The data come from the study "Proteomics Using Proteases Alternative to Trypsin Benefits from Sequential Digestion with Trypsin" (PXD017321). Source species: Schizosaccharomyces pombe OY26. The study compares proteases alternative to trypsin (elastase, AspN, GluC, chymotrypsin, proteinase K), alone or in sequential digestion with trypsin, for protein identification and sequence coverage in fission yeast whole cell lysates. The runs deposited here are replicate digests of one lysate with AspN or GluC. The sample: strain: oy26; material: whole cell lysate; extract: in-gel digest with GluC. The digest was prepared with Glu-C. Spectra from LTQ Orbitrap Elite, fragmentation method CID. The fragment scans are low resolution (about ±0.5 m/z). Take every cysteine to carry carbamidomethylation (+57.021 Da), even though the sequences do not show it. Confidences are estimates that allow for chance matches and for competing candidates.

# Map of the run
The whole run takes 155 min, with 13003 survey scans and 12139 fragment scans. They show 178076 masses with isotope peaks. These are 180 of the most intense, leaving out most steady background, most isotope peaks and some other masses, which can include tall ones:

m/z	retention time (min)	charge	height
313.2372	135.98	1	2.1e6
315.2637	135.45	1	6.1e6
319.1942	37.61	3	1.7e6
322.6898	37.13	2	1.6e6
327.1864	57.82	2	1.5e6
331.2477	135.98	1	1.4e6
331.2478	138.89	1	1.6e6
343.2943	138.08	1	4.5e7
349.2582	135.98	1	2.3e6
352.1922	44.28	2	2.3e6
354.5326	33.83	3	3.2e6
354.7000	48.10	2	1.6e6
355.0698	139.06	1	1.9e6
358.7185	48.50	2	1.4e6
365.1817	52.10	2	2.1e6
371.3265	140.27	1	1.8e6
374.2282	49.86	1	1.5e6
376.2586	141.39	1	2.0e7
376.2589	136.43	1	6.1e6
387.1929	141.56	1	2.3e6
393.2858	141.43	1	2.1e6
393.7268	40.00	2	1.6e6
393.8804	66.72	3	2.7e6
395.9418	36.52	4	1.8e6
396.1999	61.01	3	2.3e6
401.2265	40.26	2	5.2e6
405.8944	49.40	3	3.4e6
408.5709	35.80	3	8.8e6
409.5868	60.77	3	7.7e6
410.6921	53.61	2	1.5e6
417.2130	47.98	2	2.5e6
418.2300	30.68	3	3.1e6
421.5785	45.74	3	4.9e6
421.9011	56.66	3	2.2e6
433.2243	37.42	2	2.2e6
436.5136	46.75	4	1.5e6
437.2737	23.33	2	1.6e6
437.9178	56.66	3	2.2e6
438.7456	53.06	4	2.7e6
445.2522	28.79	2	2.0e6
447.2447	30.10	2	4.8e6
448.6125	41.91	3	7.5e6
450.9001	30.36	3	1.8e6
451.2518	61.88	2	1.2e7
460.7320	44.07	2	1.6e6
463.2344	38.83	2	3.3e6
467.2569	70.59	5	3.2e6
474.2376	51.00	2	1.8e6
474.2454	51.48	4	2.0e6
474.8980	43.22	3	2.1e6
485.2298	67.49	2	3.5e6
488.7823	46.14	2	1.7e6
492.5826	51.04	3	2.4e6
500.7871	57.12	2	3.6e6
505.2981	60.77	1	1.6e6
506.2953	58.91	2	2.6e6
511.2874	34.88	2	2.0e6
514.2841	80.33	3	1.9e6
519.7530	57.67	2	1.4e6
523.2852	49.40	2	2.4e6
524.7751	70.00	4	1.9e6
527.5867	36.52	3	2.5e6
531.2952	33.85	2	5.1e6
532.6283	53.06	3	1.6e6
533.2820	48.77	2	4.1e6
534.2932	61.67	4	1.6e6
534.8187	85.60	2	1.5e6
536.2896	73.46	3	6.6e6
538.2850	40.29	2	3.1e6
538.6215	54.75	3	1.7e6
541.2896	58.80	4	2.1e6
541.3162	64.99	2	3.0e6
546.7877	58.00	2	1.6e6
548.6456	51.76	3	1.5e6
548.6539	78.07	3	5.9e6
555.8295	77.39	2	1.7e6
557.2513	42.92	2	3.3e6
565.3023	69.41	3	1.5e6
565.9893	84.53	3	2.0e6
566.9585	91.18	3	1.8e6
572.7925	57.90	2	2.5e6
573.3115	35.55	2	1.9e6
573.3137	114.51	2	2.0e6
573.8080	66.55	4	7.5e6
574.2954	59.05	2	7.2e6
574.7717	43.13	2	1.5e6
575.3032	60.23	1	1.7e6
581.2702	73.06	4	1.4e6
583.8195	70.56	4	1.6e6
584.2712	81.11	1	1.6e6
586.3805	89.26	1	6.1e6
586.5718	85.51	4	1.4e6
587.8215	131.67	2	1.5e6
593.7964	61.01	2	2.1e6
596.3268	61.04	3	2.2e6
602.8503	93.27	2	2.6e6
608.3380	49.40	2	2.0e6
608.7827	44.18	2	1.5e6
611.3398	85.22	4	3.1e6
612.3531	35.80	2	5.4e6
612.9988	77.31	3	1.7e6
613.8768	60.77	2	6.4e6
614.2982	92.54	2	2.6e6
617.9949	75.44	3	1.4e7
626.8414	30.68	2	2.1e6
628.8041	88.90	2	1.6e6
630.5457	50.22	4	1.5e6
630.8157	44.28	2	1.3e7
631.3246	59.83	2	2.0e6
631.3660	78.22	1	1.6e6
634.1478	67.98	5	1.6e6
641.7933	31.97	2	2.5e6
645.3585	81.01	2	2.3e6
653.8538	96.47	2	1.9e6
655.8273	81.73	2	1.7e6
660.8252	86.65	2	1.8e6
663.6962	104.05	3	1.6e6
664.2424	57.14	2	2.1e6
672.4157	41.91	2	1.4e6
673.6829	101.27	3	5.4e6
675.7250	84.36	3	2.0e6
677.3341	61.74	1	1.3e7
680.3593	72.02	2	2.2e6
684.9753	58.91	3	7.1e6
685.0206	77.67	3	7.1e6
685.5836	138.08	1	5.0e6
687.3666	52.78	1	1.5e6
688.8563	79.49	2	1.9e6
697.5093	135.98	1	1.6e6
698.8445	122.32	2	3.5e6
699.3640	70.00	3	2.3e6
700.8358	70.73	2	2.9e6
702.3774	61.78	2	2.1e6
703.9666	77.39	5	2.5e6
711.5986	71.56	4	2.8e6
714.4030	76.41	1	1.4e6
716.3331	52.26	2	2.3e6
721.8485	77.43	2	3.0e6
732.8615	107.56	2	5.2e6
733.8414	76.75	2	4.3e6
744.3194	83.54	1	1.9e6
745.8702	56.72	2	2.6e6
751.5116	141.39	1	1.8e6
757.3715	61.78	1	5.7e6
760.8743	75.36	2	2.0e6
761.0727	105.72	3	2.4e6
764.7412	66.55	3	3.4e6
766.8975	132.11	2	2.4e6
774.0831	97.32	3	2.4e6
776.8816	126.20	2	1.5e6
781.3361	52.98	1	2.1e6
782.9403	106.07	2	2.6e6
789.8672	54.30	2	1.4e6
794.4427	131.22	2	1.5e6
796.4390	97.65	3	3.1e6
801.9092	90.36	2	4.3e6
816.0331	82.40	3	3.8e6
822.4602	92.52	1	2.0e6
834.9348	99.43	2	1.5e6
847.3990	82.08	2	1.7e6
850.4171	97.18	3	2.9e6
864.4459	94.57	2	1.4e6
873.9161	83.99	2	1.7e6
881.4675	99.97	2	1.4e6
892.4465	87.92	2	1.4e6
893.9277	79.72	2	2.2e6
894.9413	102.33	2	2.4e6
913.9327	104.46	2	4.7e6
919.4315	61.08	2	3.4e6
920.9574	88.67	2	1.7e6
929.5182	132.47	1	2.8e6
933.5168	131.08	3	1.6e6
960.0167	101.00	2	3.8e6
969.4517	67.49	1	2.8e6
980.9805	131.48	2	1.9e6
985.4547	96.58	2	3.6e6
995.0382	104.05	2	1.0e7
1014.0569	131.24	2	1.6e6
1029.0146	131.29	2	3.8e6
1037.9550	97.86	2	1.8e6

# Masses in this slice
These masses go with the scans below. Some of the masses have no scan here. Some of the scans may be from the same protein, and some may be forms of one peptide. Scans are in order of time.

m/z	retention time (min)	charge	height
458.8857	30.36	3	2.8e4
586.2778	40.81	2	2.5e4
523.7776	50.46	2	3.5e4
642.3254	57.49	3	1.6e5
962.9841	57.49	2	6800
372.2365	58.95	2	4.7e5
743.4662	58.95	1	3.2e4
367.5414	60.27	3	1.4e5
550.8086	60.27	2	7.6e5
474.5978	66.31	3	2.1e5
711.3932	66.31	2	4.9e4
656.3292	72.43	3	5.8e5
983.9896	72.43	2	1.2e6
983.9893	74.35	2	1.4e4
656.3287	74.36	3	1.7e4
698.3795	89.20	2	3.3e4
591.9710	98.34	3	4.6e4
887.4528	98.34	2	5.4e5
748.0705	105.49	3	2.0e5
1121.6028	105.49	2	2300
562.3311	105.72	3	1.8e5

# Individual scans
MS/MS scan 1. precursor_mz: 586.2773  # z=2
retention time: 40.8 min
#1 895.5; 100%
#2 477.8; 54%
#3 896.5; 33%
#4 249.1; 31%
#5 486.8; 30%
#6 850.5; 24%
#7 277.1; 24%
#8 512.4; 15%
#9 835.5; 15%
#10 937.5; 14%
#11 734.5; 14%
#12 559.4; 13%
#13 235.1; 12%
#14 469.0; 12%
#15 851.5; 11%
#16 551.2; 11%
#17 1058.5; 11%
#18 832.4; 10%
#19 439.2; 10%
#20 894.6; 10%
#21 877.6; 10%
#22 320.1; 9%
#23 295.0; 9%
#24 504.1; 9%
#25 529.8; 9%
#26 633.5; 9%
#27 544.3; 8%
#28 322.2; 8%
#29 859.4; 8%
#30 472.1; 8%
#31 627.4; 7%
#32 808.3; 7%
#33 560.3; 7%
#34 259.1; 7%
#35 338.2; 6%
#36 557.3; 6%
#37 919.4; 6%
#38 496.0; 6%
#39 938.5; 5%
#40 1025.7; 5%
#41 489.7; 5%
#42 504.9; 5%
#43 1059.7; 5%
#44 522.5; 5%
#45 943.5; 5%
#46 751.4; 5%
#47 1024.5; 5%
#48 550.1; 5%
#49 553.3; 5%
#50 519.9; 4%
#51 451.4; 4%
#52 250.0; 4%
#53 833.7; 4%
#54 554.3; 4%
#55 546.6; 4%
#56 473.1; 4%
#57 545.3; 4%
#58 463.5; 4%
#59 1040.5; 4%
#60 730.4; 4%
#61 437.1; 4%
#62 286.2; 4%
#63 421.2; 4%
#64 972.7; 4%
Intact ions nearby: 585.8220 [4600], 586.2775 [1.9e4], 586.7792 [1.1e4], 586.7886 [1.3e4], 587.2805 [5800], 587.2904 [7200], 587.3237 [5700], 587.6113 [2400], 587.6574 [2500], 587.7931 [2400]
Match: IYSKDGSVSSE, 0.99
Protein: Large ribosomal subunit protein uL4A (rpl402, P35679)
Annotated peaks:
mz,ion
235.1,y2
322.2,y3
421.2,y4
808.3,y8
895.5,y9
1058.5,y10
529.8,y10 2+
277.1,b2
751.4,b7
850.5,b8
937.5,b9
1024.5,b10
1040.5,y10-H2O
832.4,b8-H2O
919.4,b9-H2O
249.1,a2
851.5,b8 M+1
896.5,y9 M+1
938.5,b9 M+1
1059.7,y10 M+1

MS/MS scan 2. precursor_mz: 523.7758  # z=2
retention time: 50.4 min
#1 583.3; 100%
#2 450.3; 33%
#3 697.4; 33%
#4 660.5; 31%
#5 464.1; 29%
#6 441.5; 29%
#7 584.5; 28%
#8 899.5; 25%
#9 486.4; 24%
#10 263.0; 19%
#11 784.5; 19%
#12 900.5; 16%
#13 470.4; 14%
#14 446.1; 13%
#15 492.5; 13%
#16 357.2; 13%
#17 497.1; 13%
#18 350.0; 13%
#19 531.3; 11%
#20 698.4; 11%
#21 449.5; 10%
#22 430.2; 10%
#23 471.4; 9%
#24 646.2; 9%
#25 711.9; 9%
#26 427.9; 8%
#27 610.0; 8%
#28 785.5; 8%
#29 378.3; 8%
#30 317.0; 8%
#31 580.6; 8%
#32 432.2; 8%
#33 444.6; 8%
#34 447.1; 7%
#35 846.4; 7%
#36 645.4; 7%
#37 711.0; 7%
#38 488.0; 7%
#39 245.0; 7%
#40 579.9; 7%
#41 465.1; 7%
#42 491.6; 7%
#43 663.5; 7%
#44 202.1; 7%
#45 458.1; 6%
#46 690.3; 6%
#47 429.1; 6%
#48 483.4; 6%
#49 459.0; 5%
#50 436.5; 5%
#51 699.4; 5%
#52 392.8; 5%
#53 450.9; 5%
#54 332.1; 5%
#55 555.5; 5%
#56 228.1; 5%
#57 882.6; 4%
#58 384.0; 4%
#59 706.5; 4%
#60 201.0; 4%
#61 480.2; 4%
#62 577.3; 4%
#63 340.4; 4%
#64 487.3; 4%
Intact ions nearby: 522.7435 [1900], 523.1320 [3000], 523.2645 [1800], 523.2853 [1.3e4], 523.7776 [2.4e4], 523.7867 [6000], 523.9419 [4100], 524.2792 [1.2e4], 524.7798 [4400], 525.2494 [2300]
Match: VTRLINSDE, 0.99
Protein: Large ribosomal subunit protein uL4A (rpl402, P35679) (or a close relative)
Annotated peaks:
mz,ion
263.0,y2
350.0,y3
464.1,y4
577.3,y5
690.3,y6
846.4,y7
357.2,b3
470.4,b4
583.3,b5
697.4,b6
784.5,b7
899.5,b8
450.3,b8 2+
245.0,y2-H2O
332.1,y3-H2O
446.1,y4-H2O
465.1,y4 M+1
584.5,b5 M+1
698.4,b6 M+1
785.5,b7 M+1
900.5,b8 M+1

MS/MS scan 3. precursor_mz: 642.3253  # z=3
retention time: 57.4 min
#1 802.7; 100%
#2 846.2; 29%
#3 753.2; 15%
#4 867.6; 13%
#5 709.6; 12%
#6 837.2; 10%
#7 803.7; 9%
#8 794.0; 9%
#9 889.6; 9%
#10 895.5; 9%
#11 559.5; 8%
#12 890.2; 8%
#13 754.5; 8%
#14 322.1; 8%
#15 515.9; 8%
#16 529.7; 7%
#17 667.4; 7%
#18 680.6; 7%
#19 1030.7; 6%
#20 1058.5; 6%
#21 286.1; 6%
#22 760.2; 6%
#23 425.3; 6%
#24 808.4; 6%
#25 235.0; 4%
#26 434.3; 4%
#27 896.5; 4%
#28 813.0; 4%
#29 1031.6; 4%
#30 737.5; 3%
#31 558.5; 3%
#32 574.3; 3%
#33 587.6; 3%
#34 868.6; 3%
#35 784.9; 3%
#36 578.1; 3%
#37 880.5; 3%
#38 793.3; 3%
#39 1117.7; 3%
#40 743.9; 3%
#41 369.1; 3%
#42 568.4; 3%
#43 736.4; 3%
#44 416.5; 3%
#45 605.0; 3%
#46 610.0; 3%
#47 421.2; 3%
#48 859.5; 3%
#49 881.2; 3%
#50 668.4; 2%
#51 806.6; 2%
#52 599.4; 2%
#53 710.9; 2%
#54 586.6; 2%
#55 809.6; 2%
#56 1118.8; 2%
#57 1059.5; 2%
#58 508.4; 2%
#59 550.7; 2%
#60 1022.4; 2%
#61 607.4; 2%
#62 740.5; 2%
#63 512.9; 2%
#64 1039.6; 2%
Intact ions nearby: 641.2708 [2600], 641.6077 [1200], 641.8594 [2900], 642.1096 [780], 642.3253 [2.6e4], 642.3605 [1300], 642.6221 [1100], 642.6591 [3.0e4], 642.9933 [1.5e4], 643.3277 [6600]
Relative to scan 1, the neutral mass is about 753.41 Da heavier. The peaks in common include scan 1's y3, y4, y8, y9 and y10. Moved by the same mass: scan 1's b2 to 1030.7 (b10 here).
Match: AAARPTVSIYSKDGSVSSE, 0.99
Protein: Large ribosomal subunit protein uL4A (rpl402, P35679)
Annotated peaks:
mz,ion
322.1,y3
421.2,y4
508.4,y5
808.4,y8
895.5,y9
1058.5,y10
568.4,b6
667.4,b7
867.6,b9
434.3,b9 2+
1030.7,b10
515.9,b10 2+
1117.7,b11
559.5,b11 2+
709.6,b14 2+
753.2,b15 2+
802.7,b16 2+
846.2,b17 2+
889.6,b18 2+
736.4,b8-H2O
737.5,b8-NH3
837.2,b17-H2O 2+
668.4,b7 M+1
868.6,b9 M+1
896.5,y9 M+1
1031.6,b10 M+1
1059.5,y10 M+1
1118.8,b11 M+1

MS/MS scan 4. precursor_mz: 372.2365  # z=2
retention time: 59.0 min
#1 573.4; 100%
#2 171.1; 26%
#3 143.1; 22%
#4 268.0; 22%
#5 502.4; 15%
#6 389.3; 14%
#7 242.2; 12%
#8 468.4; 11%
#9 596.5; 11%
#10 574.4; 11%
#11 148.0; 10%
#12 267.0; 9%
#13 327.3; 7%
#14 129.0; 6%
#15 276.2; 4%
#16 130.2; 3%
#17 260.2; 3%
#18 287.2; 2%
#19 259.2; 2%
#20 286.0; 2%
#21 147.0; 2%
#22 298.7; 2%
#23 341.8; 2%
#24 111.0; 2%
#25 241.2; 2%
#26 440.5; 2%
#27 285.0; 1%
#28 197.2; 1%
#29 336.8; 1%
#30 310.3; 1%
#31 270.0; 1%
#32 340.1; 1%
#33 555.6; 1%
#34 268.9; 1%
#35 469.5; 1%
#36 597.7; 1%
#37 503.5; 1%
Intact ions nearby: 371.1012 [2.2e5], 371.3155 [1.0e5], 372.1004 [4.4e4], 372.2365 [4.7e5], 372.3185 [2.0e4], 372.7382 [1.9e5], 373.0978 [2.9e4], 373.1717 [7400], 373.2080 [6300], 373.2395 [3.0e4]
Match: AVALLKE, 0.99
Protein: Large ribosomal subunit protein uL4A (rpl402, P35679) (or a close relative)
Annotated peaks:
mz,ion
148.0,y1
276.2,y2
389.3,y3
502.4,y4
573.4,y5
287.2,y5 2+
171.1,b2
242.2,b3
468.4,b5
596.5,b6
259.2,y2-NH3
143.1,a2
327.3,a4
469.5,b5 M+1
503.5,y4 M+1
574.4,y5 M+1
597.7,b6 M+1

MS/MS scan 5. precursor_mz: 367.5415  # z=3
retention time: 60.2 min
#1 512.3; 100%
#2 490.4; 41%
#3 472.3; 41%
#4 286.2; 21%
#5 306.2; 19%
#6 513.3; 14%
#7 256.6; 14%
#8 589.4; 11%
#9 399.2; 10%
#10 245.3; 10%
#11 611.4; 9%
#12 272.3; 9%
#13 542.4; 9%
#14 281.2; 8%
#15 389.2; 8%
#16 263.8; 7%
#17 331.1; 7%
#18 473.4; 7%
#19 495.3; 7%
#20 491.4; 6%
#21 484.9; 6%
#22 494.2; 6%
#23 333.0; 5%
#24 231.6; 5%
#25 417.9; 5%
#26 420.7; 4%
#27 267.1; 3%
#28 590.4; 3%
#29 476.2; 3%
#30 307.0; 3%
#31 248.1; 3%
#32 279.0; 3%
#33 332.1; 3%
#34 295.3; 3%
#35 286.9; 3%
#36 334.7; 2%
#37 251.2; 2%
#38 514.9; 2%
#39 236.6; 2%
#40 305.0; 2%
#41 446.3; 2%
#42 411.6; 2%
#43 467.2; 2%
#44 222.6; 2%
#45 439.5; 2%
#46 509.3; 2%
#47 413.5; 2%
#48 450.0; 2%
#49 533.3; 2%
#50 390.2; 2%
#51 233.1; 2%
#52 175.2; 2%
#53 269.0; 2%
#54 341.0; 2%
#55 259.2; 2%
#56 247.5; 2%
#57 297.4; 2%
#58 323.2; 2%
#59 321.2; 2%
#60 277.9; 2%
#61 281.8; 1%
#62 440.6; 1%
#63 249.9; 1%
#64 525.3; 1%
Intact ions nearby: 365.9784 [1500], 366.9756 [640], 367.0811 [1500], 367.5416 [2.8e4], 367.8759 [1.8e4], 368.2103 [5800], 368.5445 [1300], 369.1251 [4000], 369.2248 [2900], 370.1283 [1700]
Match: KFLTVLHEN, 0.99
Protein: Large ribosomal subunit protein uL4A (rpl402, P35679)
Annotated peaks:
mz,ion
399.2,y3
512.3,y4
256.6,y4 2+
611.4,y5
306.2,y5 2+
389.2,b3
490.4,b4
589.4,b5
472.3,b4-H2O
286.2,b5-H2O 2+
390.2,b3 M+1
491.4,b4 M+1
513.3,y4 M+1
590.4,b5 M+1

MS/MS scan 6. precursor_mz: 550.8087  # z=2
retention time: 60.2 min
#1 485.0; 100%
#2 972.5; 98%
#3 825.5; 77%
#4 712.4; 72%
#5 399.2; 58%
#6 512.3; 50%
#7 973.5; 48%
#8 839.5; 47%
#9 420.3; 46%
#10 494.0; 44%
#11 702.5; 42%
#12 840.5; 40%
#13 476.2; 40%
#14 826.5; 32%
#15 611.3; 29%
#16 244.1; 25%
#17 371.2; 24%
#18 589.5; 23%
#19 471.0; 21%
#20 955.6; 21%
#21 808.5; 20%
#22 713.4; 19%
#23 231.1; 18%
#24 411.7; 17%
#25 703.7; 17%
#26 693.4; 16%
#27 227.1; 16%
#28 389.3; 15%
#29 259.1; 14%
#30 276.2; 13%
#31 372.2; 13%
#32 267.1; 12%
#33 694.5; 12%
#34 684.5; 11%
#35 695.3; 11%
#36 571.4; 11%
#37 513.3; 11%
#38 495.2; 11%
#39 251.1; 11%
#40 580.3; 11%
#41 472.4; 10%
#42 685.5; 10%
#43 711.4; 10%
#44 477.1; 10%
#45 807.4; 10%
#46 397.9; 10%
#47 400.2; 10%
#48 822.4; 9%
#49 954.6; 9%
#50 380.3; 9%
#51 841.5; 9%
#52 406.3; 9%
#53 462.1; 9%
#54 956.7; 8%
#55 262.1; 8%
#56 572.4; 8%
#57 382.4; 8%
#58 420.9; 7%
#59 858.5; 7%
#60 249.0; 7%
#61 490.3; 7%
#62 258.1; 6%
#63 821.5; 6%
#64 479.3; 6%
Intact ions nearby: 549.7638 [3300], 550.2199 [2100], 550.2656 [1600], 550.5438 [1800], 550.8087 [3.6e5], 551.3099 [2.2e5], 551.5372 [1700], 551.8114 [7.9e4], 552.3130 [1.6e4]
The same neutral mass as scan 5, at another charge and at about the same time. Recurring here: scan 5's b3, b4, b5, y3, y4 and y5.
Match: KFLTVLHEN, 0.99
Protein: Large ribosomal subunit protein uL4A (rpl402, P35679)
Annotated peaks:
mz,ion
262.1,y2
399.2,y3
512.3,y4
611.3,y5
712.4,y6
825.5,y7
972.5,y8
276.2,b2
389.3,b3
490.3,b4
589.5,b5
702.5,b6
839.5,b7
420.3,b7 2+
485.0,b8 2+
244.1,y2-H2O
807.4,y7-H2O
954.6,y8-H2O
258.1,b2-H2O
259.1,b2-NH3
371.2,b3-H2O
472.4,b4-H2O
571.4,b5-H2O
684.5,b6-H2O
821.5,b7-H2O
822.4,b7-NH3
400.2,y3 M+1
513.3,y4 M+1
713.4,y6 M+1
826.5,y7 M+1
973.5,y8 M+1

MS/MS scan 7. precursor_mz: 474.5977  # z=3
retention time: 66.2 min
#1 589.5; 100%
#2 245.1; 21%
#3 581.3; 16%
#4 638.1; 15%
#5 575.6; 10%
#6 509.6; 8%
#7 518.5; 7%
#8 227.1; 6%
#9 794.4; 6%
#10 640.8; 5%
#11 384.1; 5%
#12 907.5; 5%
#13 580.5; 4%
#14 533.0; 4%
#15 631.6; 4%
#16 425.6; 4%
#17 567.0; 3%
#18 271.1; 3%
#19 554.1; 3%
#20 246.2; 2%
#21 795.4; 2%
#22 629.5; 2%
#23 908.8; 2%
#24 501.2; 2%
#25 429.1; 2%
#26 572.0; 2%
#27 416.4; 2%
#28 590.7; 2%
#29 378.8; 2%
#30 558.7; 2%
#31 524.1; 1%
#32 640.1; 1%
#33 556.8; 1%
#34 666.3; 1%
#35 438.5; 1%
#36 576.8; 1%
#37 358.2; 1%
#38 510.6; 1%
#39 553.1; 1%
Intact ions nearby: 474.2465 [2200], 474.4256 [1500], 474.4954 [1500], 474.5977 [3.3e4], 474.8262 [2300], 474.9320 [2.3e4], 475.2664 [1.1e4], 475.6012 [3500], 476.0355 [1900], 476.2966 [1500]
Match: AAQLKKNYFLPE, 0.99
Protein: Large ribosomal subunit protein uL4A (rpl402, P35679)
Annotated peaks:
mz,ion
245.1,y2
271.1,b3
384.1,b4
533.0,b9 2+
589.5,b10 2+
638.1,b11 2+
227.1,y2-H2O
580.5,b10-H2O 2+
581.3,b10-NH3 2+

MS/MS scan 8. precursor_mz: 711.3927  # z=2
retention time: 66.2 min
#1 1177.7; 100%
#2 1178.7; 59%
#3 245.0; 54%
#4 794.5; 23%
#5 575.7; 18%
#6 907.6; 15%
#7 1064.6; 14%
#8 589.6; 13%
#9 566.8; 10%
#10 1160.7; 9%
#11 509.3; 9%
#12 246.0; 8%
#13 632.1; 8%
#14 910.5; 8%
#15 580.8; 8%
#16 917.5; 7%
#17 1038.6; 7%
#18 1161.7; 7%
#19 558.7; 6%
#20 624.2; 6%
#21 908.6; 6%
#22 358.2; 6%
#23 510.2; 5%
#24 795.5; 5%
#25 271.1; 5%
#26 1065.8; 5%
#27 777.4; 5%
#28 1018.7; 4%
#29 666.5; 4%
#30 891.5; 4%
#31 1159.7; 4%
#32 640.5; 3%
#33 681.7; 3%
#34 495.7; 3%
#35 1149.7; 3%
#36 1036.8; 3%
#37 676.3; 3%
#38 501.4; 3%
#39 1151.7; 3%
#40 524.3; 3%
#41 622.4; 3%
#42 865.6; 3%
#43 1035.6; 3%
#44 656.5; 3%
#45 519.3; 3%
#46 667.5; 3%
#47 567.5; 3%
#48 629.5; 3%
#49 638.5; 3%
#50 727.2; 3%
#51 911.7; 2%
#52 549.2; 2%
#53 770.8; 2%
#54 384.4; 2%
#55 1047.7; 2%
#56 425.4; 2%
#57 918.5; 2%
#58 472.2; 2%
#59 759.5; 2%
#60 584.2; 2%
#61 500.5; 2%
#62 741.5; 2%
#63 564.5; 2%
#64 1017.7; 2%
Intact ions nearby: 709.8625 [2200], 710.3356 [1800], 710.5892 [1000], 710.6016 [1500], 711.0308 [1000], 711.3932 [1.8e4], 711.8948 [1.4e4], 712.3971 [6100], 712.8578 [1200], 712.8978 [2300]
Same neutral mass as scan 7, in a different charge state and at about the same time. Shared peaks include scan 7's b3, b4, b10 2+ and y2.
Match: AAQLKKNYFLPE, 0.99
Protein: Large ribosomal subunit protein uL4A (rpl402, P35679)
Annotated peaks:
mz,ion
245.0,y2
358.2,y3
910.5,y7
1038.6,y8
1151.7,y9
271.1,b3
384.4,b4
640.5,b6
917.5,b8
1064.6,b9
1177.7,b10
589.6,b10 2+
622.4,b6-H2O
1159.7,b10-H2O
1160.7,b10-NH3
1149.7,a10
918.5,b8 M+1
1065.8,b9 M+1
1161.7,b10-NH3 M+1
1178.7,b10 M+1

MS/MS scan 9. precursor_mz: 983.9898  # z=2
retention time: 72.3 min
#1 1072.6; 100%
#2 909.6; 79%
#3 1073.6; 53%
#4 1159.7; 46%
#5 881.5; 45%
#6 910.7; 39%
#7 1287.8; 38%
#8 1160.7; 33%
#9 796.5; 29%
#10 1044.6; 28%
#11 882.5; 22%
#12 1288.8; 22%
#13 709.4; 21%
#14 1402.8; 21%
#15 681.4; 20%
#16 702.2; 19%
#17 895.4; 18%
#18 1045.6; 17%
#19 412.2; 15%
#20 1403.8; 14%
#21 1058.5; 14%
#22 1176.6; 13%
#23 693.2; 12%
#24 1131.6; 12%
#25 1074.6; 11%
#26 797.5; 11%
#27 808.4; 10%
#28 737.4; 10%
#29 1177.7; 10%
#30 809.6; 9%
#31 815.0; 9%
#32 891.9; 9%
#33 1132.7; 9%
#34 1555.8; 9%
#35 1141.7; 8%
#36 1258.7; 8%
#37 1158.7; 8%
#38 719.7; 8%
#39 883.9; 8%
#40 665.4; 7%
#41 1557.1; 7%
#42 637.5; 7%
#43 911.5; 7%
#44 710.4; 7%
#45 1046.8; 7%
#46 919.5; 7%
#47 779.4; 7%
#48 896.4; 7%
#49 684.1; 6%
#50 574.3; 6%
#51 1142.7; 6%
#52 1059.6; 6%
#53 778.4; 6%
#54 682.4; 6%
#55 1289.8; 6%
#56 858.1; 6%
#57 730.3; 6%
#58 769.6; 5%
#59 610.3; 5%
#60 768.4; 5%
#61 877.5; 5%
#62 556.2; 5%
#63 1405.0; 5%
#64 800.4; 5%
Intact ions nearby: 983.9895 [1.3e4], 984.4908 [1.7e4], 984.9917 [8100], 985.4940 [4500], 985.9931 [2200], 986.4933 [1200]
Relative to scan 3, this peptide measures about 42.01 Da heavier. Recurring here: scan 3's y8, y9 and y10. Shifted by that mass: that scan's b6 to 610.3, b7 to 709.4, b9 to 909.6, b10 to 1072.6, b11 to 1159.7.
Match: [+42.0106]-AAARPTVSIYSKDGSVSSE, 0.99
Protein: Large ribosomal subunit protein uL4A (rpl402, P35679)
Annotated peaks:
mz,ion
808.4,y8
895.4,y9
1058.5,y10
1258.7,y12
1555.8,y15
891.9,y17 2+
412.2,b4
610.3,b6
709.4,b7
796.5,b8
909.6,b9
1072.6,b10
1159.7,b11
1287.8,b12
1402.8,b13
877.5,y9-H2O
779.4,b8-NH3
1141.7,b11-H2O
681.4,a7
768.4,a8
881.5,a9
1044.6,a10
710.4,b7 M+1
797.5,b8 M+1
896.4,y9 M+1
910.7,b9 M+1
1059.6,y10 M+1
1073.6,b10 M+1
1160.7,b11 M+1
1288.8,b12 M+1
1403.8,b13 M+1

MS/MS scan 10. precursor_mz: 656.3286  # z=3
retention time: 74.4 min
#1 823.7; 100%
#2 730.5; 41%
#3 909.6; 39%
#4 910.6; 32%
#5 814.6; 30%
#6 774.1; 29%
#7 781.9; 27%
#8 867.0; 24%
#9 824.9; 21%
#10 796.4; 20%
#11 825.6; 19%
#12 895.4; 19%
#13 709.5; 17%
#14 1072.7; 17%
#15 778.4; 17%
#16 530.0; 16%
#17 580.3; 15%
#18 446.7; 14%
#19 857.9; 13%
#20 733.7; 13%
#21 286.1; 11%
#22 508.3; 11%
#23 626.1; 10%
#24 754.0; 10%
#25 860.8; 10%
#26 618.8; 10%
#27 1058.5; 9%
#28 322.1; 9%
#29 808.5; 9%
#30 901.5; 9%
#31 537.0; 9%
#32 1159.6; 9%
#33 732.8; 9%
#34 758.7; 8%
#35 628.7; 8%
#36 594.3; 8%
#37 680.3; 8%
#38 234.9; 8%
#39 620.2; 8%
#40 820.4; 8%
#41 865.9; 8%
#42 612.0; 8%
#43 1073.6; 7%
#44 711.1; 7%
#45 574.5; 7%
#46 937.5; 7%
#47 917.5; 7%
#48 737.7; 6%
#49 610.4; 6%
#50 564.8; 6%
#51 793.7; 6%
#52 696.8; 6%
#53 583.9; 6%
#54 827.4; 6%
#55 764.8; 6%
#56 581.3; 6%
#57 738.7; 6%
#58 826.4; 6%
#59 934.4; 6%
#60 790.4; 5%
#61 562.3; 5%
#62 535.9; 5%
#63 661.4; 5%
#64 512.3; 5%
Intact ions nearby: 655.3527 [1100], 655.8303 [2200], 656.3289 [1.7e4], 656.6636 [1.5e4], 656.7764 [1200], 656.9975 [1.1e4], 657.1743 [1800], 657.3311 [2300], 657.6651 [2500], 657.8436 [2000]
Same neutral mass as scan 9, at another charge, but 2 min later. The peaks in common include that scan's b7, b8, b9, b10, b11, y8, y9 and y10.
Match: [+42.0106]-AAARPTVSIYSKDGSVSSE, 0.99
Protein: Large ribosomal subunit protein uL4A (rpl402, P35679)
Annotated peaks:
mz,ion
322.1,y3
508.3,y5
680.3,y7
808.5,y8
895.4,y9
1058.5,y10
530.0,y10 2+
618.8,y18 3+
610.4,b6
709.5,b7
796.4,b8
909.6,b9
1072.7,b10
537.0,b10 2+
1159.6,b11
580.3,b11 2+
730.5,b14 2+
774.1,b15 2+
823.7,b16 2+
867.0,b17 2+
790.4,y8-H2O
814.6,b16-H2O 2+
901.5,b18-H2O 2+
778.4,y15 2+ or b8-H2O
1073.6,b10 M+1

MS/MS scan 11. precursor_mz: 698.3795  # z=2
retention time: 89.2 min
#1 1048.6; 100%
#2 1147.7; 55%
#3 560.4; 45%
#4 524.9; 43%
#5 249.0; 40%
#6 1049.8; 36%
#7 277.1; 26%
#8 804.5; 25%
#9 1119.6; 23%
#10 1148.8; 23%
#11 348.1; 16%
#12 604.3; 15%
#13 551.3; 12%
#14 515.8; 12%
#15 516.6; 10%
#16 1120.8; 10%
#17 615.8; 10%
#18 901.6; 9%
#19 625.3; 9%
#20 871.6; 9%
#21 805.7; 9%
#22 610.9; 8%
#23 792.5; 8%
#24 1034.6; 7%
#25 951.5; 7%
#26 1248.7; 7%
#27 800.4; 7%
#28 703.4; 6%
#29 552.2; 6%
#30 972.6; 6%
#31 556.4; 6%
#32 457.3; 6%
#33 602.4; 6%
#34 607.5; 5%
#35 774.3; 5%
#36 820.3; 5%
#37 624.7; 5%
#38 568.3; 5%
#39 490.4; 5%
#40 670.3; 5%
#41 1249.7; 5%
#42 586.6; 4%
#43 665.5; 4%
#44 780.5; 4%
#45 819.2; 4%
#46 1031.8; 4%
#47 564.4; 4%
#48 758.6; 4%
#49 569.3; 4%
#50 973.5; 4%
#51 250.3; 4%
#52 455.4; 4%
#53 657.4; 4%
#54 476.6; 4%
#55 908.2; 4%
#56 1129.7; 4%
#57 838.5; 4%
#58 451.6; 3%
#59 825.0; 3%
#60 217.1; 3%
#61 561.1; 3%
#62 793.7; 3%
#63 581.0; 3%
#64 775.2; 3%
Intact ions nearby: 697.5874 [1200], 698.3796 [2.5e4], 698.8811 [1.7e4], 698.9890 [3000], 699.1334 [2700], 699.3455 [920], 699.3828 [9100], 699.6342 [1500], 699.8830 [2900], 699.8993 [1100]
Match: IYAPFTVNKITE, 0.99
Protein: Uncharacterized FAD-binding protein C17H9.12c (SPAC17H9.12c, O13809)
Annotated peaks:
mz,ion
249.0,y2
490.4,y4
604.3,y5
703.4,y6
804.5,y7
951.5,y8
1048.6,y9
524.9,y9 2+
1119.6,y10
560.4,y10 2+
277.1,b2
348.1,b3
792.5,b7
1034.6,b9
1147.7,b10
1248.7,b11
515.8,y9-H2O 2+
551.3,y10-H2O 2+
1129.7,b10-H2O
564.4,a5
793.7,b7 M+1
1120.8,y10 M+1
1148.8,b10 M+1
1249.7,b11 M+1

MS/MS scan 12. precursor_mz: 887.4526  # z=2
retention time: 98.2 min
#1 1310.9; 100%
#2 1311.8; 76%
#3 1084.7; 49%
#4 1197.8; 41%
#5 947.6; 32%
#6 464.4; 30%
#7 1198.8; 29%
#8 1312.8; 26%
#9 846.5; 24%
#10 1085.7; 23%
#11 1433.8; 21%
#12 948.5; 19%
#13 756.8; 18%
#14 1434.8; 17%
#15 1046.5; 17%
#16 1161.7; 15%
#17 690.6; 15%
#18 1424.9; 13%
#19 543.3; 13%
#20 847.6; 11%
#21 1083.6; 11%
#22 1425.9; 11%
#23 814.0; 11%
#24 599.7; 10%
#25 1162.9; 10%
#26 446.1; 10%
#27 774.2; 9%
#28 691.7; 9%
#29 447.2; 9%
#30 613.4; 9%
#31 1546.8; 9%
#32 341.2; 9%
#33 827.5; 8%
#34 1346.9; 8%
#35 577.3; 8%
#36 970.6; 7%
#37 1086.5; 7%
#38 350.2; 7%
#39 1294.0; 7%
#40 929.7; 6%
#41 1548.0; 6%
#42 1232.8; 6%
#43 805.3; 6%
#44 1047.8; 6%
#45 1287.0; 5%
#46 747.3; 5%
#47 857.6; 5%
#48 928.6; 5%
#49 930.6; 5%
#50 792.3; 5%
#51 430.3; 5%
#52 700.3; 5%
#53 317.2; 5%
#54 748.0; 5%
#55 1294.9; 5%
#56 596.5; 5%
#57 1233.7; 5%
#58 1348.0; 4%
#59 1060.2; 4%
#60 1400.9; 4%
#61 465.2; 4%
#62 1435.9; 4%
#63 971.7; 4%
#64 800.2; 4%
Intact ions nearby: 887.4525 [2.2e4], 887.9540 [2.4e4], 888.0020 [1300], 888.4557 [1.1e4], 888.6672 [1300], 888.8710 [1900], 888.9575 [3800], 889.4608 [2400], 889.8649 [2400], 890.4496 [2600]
Relative to scan 2, this peptide measures about 727.35 Da heavier. The peaks in common include scan 2's y3, y4, y5, y6 and y7. Moved by the same mass, divided by the ion's charge: scan 2's b3 to 1084.7 (b10 here), b4 to 1197.8 (b11 here), b5 to 1310.9 (b12 here), b6 to 1424.9 (b13 here), b8 2+ to 814.0 (b15 2+ here).
Match: NIISNADVTRLINSDE, 0.99
Protein: Large ribosomal subunit protein uL4A (rpl402, P35679) (or a close relative)
Annotated peaks:
mz,ion
350.2,y3
464.4,y4
577.3,y5
690.6,y6
846.5,y7
947.6,y8
1046.5,y9
1161.7,y10
1232.8,y11
1346.9,y12
1433.8,y13
1546.8,y14
774.2,y14 2+
341.2,b3
613.4,b6
827.5,b8
928.6,b9
1084.7,b10
1197.8,b11
599.7,b11 2+
1310.9,b12
1424.9,b13
756.8,b14 2+
814.0,b15 2+
929.7,y8-H2O
596.5,b6-NH3
465.2,y4 M+1
847.6,y7 M+1
948.5,y8 M+1
1085.7,b10 M+1
1198.8,b11 M+1
1233.7,y11 M+1
1311.8,b12 M+1
1348.0,y12 M+1
1425.9,b13 M+1
1434.8,y13 M+1
1548.0,y14 M+1

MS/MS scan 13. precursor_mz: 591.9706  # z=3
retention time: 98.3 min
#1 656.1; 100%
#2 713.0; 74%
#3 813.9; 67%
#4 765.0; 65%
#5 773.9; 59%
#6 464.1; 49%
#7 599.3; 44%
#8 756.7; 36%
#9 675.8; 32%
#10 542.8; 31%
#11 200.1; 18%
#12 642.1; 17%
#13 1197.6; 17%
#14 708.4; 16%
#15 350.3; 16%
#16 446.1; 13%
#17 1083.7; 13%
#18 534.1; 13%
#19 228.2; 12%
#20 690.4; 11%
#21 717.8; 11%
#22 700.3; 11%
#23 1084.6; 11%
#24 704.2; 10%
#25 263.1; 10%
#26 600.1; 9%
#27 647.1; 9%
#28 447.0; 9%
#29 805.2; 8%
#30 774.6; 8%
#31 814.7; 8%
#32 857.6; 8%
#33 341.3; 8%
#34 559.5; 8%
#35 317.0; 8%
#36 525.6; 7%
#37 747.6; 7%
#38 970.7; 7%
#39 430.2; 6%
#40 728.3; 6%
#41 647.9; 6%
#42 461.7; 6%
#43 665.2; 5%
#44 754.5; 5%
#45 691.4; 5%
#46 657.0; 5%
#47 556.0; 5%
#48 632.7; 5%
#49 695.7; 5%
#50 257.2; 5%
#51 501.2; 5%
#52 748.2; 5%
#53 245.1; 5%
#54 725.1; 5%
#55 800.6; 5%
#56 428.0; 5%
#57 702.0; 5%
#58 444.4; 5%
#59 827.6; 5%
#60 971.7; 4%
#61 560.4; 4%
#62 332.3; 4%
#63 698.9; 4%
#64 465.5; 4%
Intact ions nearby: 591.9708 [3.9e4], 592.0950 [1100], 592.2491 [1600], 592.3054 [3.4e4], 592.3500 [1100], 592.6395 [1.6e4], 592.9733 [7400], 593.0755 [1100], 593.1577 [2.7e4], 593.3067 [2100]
Same neutral mass as scan 12, in a different charge state and at about the same time. The peaks in common include that scan's b11, b11 2+, b14 2+, b15 2+, y3, y4, y6 and y14 2+.
Match: NIISNADVTRLINSDE, 0.99
Protein: Large ribosomal subunit protein uL4A (rpl402, P35679) (or a close relative)
Annotated peaks:
mz,ion
263.1,y2
350.3,y3
464.1,y4
690.4,y6
717.8,y13 2+
773.9,y14 2+
228.2,b2
341.3,b3
728.3,b7
827.6,b8
542.8,b10 2+
1197.6,b11
599.3,b11 2+
656.1,b12 2+
713.0,b13 2+
756.7,b14 2+
813.9,b15 2+
245.1,y2-H2O
332.3,y3-H2O
446.1,y4-H2O
708.4,y13-H2O 2+
765.0,y14-H2O 2+
534.1,b10-H2O 2+
647.1,b12-H2O 2+
704.2,b13-H2O 2+
747.6,b14-H2O 2+
805.2,b15-H2O 2+
200.1,a2
691.4,y6 M+1

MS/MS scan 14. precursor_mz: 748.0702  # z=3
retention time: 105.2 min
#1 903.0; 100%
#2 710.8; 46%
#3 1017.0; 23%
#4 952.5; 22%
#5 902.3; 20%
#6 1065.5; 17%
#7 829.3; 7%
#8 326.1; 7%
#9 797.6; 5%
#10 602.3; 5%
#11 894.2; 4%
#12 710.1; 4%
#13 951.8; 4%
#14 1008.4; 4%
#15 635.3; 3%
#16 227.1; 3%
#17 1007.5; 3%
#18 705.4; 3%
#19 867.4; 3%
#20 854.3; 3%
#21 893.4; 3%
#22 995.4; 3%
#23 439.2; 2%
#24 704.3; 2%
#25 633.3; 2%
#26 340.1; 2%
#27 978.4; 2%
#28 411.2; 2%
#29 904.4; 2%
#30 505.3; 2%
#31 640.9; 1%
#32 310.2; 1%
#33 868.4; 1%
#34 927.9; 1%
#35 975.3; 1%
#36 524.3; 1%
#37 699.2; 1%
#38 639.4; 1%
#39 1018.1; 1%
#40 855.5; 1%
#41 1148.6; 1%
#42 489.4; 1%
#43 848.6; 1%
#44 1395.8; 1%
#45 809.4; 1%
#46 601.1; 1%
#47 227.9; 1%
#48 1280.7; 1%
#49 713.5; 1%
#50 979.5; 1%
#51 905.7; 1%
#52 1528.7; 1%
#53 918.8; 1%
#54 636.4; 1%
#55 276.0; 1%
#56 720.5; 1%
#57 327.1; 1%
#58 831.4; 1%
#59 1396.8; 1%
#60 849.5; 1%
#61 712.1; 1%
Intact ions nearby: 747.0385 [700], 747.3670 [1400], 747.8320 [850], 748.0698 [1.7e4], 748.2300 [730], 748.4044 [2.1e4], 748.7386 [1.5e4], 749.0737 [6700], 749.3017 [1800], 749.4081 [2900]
Match: IPEVPLVVDDAVQSFQKTKE, 0.99
Protein: Large ribosomal subunit protein uL4A (rpl402, P35679) (or a close relative)
Annotated peaks:
mz,ion
867.4,y7
995.4,y8
797.6,y14 2+
854.3,y15 2+
902.3,y16 2+
602.3,y16 3+
635.3,y17 3+
1017.0,y18 2+
1065.5,y19 2+
710.8,y19 3+
439.2,b4
893.4,y16-H2O 2+
1007.5,y18-H2O 2+
868.4,y7 M+1

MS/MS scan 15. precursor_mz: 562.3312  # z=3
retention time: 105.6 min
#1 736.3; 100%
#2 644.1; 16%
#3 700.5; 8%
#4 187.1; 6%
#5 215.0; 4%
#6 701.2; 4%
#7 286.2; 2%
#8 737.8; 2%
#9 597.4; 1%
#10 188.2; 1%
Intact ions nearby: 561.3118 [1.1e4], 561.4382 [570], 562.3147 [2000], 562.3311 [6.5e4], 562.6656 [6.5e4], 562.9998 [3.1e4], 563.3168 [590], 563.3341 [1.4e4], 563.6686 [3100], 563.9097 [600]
Match: TLALPFVFKAPIRPD, 0.45; or TIALPFVFKAPIRPD, 0.45
The I/L forms fit the peaks equally well.
Protein: Large ribosomal subunit protein uL4A (rpl402, P35679) (or a close relative)
Annotated peaks for the leading candidate:
mz,ion
597.4,y5
644.1,y11 2+
700.5,y12 2+
736.3,y13 2+
215.0,b2
286.2,b3
187.1,a2

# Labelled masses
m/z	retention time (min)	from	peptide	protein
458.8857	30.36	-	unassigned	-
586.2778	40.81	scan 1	IYSKDGSVSSE	rpl402
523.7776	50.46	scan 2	VTRLINSDE	rpl402 (or a close relative)
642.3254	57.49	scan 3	AAARPTVSIYSKDGSVSSE	rpl402
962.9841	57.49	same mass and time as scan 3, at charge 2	AAARPTVSIYSKDGSVSSE	rpl402
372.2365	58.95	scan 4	AVALLKE	rpl402 (or a close relative)
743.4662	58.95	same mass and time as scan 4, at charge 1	AVALLKE	rpl402 (or a close relative)
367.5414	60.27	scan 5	KFLTVLHEN	rpl402
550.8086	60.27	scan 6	KFLTVLHEN	rpl402
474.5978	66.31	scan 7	AAQLKKNYFLPE	rpl402
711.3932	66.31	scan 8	AAQLKKNYFLPE	rpl402
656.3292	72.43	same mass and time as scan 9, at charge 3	[+42.0106]-AAARPTVSIYSKDGSVSSE	rpl402
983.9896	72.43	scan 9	[+42.0106]-AAARPTVSIYSKDGSVSSE	rpl402
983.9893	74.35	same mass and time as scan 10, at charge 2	[+42.0106]-AAARPTVSIYSKDGSVSSE	rpl402
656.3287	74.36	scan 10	[+42.0106]-AAARPTVSIYSKDGSVSSE	rpl402
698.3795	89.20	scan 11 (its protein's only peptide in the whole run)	IYAPFTVNKITE	SPAC17H9.12c (rests on one peptide)
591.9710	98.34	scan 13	NIISNADVTRLINSDE	rpl402 (or a close relative)
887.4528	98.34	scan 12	NIISNADVTRLINSDE	rpl402 (or a close relative)
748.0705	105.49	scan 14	IPEVPLVVDDAVQSFQKTKE	rpl402 (or a close relative)
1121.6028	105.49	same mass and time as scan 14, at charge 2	IPEVPLVVDDAVQSFQKTKE	rpl402 (or a close relative)
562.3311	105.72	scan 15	TLALPFVFKAPIRPD (I or L uncertain)	rpl402 (or a close relative)

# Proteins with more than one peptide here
- Scans 1, 2, 3, 4, 5, 6, 7, 8, 9, 10, 12, 13, 14 and 15: 9 peptides of Large ribosomal subunit protein uL4A (rpl402, P35679). These scans cover residues 2-35, 147-173, 270-297 and 355-363 of its 363 residues. 5 of the peptides could also come from a close relative.